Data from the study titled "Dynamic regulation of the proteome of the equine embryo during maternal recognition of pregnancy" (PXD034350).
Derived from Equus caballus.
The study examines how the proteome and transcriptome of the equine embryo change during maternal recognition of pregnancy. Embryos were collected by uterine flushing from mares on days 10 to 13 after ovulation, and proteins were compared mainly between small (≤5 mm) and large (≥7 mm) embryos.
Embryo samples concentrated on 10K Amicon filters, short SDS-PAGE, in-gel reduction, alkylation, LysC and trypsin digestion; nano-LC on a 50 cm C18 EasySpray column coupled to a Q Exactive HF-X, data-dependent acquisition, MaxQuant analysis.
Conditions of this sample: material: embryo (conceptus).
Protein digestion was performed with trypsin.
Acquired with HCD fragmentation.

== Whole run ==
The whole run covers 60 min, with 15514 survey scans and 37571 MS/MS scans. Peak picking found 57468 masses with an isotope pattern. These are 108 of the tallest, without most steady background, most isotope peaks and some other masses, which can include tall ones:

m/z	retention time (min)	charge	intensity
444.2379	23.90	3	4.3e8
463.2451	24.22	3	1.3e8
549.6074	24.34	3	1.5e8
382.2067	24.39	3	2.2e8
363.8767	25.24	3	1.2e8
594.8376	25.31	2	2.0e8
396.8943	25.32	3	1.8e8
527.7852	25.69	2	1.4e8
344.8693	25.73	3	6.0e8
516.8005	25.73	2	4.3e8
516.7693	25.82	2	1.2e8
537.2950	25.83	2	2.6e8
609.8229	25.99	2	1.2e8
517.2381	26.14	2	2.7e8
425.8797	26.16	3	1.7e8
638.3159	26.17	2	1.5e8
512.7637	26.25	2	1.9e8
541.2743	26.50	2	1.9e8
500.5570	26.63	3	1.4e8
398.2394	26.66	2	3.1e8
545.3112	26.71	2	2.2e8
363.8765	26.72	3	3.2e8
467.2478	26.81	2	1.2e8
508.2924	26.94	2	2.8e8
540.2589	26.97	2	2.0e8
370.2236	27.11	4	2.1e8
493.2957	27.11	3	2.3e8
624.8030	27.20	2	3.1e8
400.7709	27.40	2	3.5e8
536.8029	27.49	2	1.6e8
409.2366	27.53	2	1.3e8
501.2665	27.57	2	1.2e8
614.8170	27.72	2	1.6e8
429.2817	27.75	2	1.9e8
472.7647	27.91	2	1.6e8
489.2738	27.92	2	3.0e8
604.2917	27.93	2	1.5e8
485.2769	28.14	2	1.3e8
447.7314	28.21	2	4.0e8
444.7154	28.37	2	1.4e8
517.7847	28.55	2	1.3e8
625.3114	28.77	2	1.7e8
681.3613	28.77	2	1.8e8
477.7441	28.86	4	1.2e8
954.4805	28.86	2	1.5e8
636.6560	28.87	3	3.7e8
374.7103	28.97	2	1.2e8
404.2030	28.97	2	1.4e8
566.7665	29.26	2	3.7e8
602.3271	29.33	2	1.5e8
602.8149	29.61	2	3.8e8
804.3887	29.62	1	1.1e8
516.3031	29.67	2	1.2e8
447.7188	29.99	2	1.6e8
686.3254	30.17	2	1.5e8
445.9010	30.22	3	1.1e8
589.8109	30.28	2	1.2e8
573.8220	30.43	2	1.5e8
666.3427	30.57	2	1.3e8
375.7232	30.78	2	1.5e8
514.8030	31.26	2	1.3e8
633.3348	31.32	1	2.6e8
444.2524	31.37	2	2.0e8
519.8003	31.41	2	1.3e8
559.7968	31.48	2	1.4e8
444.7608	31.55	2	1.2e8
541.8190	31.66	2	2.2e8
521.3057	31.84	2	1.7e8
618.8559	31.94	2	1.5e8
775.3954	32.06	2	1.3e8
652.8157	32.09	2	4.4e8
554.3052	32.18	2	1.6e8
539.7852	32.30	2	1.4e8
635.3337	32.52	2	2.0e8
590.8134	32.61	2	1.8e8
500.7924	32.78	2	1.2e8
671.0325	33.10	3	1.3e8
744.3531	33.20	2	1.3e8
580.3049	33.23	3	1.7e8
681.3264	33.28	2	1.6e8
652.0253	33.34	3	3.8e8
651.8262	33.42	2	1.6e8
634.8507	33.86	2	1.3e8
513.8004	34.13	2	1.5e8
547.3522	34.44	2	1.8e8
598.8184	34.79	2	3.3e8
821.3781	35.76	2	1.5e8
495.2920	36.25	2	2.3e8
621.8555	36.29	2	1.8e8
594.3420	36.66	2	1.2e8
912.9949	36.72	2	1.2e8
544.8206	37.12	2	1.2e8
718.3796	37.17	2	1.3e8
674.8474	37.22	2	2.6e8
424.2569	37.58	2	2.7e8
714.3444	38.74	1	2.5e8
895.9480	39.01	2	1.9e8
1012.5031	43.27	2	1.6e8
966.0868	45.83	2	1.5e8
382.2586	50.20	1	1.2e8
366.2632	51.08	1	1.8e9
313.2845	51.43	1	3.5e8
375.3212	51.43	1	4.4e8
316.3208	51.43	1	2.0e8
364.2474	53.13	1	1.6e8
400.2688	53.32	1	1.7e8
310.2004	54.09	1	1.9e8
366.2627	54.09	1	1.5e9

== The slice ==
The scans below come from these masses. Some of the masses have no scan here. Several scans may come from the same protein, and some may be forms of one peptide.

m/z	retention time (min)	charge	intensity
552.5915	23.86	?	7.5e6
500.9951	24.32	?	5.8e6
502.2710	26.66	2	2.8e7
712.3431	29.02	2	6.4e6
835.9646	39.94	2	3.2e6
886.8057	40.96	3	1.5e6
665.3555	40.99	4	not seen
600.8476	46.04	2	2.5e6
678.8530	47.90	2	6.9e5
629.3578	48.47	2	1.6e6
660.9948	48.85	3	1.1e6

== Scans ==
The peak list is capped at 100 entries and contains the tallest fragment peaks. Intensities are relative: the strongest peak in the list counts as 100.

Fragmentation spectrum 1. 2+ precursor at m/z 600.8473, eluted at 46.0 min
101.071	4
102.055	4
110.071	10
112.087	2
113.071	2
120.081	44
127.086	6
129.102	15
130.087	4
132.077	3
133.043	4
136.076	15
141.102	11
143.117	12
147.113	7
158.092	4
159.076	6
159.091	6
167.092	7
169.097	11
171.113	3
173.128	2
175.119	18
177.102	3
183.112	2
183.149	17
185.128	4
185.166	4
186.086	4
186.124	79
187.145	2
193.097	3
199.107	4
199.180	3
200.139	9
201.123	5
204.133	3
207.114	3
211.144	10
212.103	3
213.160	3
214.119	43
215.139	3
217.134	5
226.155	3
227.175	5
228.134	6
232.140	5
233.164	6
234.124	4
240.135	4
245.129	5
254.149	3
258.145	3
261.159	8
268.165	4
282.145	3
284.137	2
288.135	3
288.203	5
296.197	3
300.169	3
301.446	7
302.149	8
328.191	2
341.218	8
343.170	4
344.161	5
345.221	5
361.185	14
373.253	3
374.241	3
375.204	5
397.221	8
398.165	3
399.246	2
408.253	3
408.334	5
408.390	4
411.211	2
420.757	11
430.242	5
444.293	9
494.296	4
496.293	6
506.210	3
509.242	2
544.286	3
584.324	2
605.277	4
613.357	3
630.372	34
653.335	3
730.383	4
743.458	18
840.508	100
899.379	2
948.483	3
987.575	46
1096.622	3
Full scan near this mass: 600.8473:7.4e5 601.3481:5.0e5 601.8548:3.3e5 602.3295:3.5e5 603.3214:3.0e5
Peak identities: y1 = 175.119, y2 = 232.140, y3 = 345.221, y4 = 444.293, y5 = 630.372, y6 = 743.458, y7 = 840.508, y7++ = 420.757, y8 = 987.575, y8++ = 494.296, b2 = 214.119, b3 = 361.185, y1-NH3 = 158.092, b3-NH3 = 344.161, a2 = 186.124, internal LG-CO = 143.117, internal LG = 171.113, internal PI-CO = 183.149, internal VL-CO = 185.166, internal PI = 211.144, internal VL = 213.160, internal FP-CO = 217.134, internal FP = 245.129, internal IW = 300.169, internal PIW = 397.221, internal PIWV = 496.293, imm R-NH3 = 112.087, imm F = 120.081, imm W = 159.091
Putative peptide: NVFPIWVLGR
Confidence: very high
Source protein: Terpene cyclase/mutase family member (LSS, A0A5F5PKW5)

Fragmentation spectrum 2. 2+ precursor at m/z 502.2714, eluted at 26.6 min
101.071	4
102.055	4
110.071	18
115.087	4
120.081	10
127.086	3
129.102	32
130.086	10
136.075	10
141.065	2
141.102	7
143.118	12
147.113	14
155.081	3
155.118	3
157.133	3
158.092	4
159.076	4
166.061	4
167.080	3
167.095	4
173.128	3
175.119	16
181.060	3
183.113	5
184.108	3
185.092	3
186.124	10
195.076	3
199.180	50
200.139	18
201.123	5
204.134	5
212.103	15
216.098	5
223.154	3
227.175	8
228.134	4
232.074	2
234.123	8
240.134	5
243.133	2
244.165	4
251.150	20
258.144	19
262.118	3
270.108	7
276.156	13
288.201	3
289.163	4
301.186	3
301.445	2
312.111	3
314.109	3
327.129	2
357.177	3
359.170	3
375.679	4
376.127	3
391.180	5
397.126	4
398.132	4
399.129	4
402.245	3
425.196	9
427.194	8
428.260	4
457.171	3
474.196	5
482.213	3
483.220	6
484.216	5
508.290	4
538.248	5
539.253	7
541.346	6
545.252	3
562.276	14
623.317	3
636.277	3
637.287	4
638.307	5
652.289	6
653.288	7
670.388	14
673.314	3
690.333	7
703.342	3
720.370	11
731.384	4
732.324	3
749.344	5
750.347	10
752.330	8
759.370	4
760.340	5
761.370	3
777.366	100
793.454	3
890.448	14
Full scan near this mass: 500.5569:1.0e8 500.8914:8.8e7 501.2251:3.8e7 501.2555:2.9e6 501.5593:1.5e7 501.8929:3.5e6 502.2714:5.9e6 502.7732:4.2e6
Peak identities: y1 = 175.119, y2 = 289.163, y3 = 402.245, y4 = 562.276, y5 = 690.333, y6 = 777.366, y7 = 890.448, b2 = 227.175, y1-NH3 = 158.092, y4-NH3 = 545.252, y5-NH3 = 673.314, y6-NH3 = 760.340, a2 = 199.180, internal SQC(+57.02) = 376.127, imm Q = 101.071
Putative peptide: IISQC(+57.02)LNR
Confidence: very high
Source protein: NADH dehydrogenase [ubiquinone] iron-sulfur protein 2, mitochondrial (NDUFS2, A0A9L0SFL8)

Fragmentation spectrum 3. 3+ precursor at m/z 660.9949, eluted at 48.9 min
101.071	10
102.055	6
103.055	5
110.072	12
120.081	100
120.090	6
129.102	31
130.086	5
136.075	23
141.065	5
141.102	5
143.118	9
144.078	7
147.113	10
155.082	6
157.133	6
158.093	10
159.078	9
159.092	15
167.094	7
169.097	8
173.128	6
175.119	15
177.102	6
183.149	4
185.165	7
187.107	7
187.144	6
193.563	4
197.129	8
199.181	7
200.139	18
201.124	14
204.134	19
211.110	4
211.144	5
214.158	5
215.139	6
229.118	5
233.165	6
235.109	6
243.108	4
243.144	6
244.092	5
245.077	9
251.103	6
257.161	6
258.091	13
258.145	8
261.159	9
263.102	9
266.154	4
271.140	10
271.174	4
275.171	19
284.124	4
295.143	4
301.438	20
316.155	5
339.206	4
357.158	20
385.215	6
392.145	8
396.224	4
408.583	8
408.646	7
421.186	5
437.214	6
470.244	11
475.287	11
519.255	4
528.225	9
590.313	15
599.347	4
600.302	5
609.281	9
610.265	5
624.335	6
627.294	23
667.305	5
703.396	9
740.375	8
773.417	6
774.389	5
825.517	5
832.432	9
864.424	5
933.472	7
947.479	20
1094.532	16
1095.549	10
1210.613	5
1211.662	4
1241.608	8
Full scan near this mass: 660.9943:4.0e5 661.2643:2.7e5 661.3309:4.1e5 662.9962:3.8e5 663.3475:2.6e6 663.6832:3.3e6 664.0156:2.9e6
Peak identities: no assignments
Putative peptide: unknown

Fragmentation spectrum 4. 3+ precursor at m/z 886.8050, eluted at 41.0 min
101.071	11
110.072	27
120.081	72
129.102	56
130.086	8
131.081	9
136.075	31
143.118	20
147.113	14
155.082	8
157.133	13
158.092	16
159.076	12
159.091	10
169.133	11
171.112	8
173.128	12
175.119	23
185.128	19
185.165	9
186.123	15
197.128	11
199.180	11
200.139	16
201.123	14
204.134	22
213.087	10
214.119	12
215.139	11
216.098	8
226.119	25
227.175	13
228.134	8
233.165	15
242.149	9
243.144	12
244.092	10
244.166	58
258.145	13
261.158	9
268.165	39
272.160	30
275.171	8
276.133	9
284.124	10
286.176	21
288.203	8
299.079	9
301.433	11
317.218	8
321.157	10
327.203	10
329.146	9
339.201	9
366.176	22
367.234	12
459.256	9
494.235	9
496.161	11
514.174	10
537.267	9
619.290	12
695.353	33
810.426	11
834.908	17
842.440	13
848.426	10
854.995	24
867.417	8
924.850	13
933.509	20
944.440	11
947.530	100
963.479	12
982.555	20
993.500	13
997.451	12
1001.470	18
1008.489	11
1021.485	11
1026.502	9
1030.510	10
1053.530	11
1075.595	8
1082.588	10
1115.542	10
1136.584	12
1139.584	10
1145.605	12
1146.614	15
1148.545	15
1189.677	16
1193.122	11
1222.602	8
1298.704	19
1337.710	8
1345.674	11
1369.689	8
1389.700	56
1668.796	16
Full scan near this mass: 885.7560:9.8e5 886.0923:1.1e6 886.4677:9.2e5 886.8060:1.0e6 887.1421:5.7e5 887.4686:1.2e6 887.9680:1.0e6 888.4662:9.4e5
Peak identities: y1 = 175.119, y2 = 288.203, y8 = 947.530, y10 = 1189.677, y19++ = 1082.588, y20++ = 1146.614, b3 = 366.176, b4 = 494.235, b5++ = 276.133, b9 = 1026.502, b10 = 1139.584, b12 = 1369.689, y1-NH3 = 158.092, b9-H2O = 1008.489, a2 = 201.123, imm Q = 101.071, imm H = 110.072, imm F = 120.081, imm Y = 136.075
Putative peptide: DIHQGFQSLLTEVNKPGTQYLLR picked at isotope +1
Confidence: high
Source protein: Serpin B8 (SERPINB9, A0A9L0RGU0)

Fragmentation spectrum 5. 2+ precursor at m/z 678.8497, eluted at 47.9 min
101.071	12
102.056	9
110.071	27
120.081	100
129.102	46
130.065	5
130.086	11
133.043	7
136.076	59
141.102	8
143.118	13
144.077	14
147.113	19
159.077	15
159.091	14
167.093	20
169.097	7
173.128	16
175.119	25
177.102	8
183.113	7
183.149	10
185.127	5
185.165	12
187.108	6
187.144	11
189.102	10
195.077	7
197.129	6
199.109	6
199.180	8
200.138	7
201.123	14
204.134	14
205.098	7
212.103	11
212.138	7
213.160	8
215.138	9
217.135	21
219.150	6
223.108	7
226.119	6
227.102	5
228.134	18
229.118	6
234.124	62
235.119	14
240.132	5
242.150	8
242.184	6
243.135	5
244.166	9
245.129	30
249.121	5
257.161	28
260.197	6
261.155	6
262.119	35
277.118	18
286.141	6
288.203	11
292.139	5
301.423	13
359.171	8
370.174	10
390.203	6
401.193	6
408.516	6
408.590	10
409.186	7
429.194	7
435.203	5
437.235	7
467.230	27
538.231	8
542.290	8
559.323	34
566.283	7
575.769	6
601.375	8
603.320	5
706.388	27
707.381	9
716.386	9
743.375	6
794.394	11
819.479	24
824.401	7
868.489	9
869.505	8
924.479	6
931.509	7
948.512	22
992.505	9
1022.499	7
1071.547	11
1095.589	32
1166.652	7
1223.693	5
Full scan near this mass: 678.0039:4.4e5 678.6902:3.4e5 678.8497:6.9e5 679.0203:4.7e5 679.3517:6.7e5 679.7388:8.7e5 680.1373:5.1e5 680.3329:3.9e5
Peak identities: y1 = 175.119, y5 = 559.323, y6 = 706.388, y7 = 819.479, y8 = 948.512, y9 = 1095.589, b2 = 262.119, b3 = 409.186, b4 = 538.231, y2-NH3 = 245.129, y5-NH3 = 542.290, a2 = 234.124, internal FEL = 390.203, imm E = 102.056, imm F = 120.081
Putative peptide: (+57.02)-GFFELFPSLSR
Confidence: moderate
Source protein: Aspartyl aminopeptidase (DNPEP, F6WT76), if the peptide is right

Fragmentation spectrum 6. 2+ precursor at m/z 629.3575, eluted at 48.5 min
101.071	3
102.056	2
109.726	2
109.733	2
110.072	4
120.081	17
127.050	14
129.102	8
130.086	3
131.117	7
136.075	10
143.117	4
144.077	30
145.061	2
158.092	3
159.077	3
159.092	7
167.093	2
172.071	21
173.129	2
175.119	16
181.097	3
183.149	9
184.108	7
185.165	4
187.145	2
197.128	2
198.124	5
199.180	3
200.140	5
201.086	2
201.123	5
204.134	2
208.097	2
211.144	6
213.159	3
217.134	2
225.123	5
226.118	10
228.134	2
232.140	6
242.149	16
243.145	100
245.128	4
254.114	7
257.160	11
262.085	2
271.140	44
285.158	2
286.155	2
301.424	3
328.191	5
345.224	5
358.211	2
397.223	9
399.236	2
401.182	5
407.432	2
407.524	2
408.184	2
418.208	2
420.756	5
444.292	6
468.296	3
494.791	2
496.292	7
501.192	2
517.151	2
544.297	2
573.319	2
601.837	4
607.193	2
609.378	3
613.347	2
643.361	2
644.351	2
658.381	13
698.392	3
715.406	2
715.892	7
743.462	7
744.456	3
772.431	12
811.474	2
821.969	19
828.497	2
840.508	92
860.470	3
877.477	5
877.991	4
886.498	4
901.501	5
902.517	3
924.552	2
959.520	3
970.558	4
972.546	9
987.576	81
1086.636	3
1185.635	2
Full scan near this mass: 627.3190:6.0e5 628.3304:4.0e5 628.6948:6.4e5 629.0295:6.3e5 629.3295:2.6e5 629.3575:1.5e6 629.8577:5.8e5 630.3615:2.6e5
Compared with scan 1, this peptide measures about 57.02 Da heavier. The peaks in common include scan 1's y1, y2, y3, y4, y6, y7, y7++ and y8. Shifted by that mass: that scan's b2 to 271.140, b3 to 418.208.
Peak identities: y1 = 175.119, y2 = 232.140, y3 = 345.224, y4 = 444.292, y6 = 743.462, y7 = 840.508, y7++ = 420.756, y8 = 987.576, y9 = 1086.636, b1 = 172.071, b2 = 271.140, b3 = 418.208, y1-NH3 = 158.092, y5-NH3 = 613.347, y8-NH3 = 970.558, b2-NH3 = 254.114, b3-NH3 = 401.182, a1 = 144.077, a2 = 243.145, internal PI-CO = 183.149, internal VL-CO = 185.165, internal PI = 211.144, internal VL = 213.159, internal FP-CO = 217.134, internal FP = 245.128, internal WV = 286.155, internal FPI = 358.211, internal PIW = 397.223, internal IWV = 399.236, internal PIWV = 496.292, internal PIWVL = 609.378, imm F = 120.081, imm W = 159.092
Putative peptide: (+57.02)-NVFPIWVLGR
Confidence: high
Source protein: Terpene cyclase/mutase family member (LSS, A0A5F5PKW5)

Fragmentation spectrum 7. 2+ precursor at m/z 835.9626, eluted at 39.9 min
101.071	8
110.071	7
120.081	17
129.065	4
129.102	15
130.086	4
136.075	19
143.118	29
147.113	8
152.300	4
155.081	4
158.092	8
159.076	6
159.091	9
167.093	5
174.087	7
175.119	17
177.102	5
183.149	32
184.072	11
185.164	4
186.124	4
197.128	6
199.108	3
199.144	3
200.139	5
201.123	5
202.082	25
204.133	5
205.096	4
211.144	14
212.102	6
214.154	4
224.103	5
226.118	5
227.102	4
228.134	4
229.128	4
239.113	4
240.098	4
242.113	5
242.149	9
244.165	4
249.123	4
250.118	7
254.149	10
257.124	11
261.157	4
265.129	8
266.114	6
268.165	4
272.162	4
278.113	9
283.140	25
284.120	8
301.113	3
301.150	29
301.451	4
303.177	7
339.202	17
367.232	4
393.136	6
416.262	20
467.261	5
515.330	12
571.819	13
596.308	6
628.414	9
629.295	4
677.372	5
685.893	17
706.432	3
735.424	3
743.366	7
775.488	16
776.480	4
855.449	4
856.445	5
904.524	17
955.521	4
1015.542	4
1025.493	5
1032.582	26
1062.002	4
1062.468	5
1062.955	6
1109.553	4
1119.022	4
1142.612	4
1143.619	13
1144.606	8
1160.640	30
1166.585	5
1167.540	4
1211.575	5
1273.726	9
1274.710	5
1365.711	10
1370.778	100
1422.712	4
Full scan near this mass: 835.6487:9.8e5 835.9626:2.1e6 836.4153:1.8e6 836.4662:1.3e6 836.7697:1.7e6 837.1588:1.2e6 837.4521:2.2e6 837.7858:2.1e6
Peak identities: y1 = 175.119, y2 = 303.177, y3 = 416.262, y4 = 515.330, y5 = 628.414, y6 = 775.488, y7 = 904.524, y8 = 1032.582, y9 = 1160.640, y10 = 1273.726, y11 = 1370.778, y11++ = 685.893, y12++ = 735.424, b2 = 202.082, b3 = 301.150, y1-NH3 = 158.092, y9-NH3 = 1143.619, y9-H2O++ = 571.819, b2-H2O = 184.072, b3-H2O = 283.140, a2 = 174.087, internal PI-CO = 183.149, internal VP = 197.128, internal PI = 211.144, internal IQ-CO = 214.154, internal QQ-CO = 229.128, internal IQ = 242.149, internal QQ = 257.124, internal PIQ = 339.202, internal PIQQ = 467.261, imm Q = 101.071, imm F = 120.081
Putative peptide: NSVPIQQEFLVLQR
Confidence: very high
Source protein: Interleukin-17A (IL17F, A0A9L0TCW5)

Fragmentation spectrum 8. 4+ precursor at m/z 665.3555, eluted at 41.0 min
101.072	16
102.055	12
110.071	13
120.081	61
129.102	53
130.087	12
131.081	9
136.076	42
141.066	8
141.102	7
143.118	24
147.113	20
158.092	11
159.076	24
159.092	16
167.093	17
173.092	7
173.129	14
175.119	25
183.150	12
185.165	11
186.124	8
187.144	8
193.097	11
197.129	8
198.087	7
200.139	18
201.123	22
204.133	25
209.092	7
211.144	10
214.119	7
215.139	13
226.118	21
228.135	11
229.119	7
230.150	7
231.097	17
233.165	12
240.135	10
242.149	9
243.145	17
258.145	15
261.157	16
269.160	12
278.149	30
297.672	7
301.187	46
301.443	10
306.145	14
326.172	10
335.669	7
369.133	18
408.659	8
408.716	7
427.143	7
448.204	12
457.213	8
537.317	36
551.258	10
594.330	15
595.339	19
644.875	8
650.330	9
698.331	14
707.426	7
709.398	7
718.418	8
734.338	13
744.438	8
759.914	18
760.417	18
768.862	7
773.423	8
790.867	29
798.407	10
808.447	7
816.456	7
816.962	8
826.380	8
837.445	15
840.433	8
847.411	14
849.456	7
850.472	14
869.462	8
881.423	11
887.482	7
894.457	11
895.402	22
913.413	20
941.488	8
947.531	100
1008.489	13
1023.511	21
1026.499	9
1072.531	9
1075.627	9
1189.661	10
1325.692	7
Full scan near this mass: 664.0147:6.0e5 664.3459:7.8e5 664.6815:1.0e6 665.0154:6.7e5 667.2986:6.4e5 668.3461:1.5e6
Peak identities: y1 = 175.119, y7 = 850.472, y8 = 947.531, y9 = 1075.627, y10 = 1189.661, y10++ = 595.339, y11++ = 644.875, y12++ = 709.398, y13++ = 759.914, y14++ = 816.456, b2 = 229.119, b5 = 551.258, b6 = 698.331, b7 = 826.380, b8 = 913.413, b8++ = 457.213, b9 = 1026.499, y1-NH3 = 158.092, b8-H2O = 895.402, b8-H2O++ = 448.204, b9-H2O = 1008.489, a2 = 201.123, imm Q = 101.072, imm E = 102.055, imm H = 110.071, imm F = 120.081, imm Y = 136.076, y13++ 13C = 760.417, y14++ 13C = 816.962
Putative peptide: DIHQGFQSLLTEVNKPGTQYLLR picked at isotope +1
Confidence: very high
Source protein: Serpin B8 (SERPINB9, A0A9L0RGU0)

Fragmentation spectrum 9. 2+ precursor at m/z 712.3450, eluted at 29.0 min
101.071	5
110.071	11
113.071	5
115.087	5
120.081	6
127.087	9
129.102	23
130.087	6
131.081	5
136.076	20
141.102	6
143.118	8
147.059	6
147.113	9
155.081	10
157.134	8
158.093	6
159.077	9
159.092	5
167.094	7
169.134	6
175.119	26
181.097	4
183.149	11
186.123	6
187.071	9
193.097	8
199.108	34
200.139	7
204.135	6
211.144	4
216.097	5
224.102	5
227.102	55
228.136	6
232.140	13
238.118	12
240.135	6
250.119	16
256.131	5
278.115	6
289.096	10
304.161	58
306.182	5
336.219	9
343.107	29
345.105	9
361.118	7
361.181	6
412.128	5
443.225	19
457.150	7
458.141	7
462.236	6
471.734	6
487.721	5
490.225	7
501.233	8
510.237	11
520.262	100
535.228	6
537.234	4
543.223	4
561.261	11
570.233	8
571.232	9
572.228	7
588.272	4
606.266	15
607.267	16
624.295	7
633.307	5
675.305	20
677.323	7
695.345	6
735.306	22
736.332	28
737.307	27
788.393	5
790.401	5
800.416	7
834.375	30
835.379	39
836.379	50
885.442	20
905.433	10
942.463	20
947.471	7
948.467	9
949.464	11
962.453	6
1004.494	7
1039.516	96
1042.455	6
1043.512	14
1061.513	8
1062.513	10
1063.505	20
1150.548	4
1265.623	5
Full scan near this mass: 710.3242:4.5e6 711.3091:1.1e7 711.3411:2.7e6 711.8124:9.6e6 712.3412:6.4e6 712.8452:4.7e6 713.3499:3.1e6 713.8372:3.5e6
Peak identities: y1 = 175.119, y2 = 304.161, y4 = 490.225, y5 = 561.261, y6 = 675.305, y7 = 788.393, y8 = 885.442, y8++ = 443.225, y9 = 942.463, y9++ = 471.734, y10 = 1039.516, y10++ = 520.262, y12++ = 633.307, b2 = 159.077, b3 = 256.131, y1-NH3 = 158.093, y11-H2O = 1150.548, b3-H2O = 238.118, a2 = 131.081, a3 = 228.136
Putative peptide: GTPEPGPLNAADER
Confidence: very high
Source protein: Aspartyl aminopeptidase (DNPEP, F6WT76)

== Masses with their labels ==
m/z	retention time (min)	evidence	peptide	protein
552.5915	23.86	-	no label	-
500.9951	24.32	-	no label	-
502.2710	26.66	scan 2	IISQC(+57.02)LNR	NDUFS2
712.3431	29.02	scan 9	GTPEPGPLNAADER	DNPEP
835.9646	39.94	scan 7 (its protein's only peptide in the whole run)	NSVPIQQEFLVLQR	IL17F (rests on one peptide)
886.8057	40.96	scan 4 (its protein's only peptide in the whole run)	DIHQGFQSLLTEVNKPGTQYLLR picked at isotope +1	SERPINB9 (rests on one peptide)
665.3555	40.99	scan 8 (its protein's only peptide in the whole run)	DIHQGFQSLLTEVNKPGTQYLLR picked at isotope +1	SERPINB9 (rests on one peptide)
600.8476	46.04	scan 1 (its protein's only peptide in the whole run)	NVFPIWVLGR	LSS (rests on one peptide)
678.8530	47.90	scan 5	(+57.02)-GFFELFPSLSR (uncertain)	DNPEP, if the peptide is right
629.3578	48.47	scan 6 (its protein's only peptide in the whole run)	(+57.02)-NVFPIWVLGR	LSS (rests on one peptide)
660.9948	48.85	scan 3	no label	-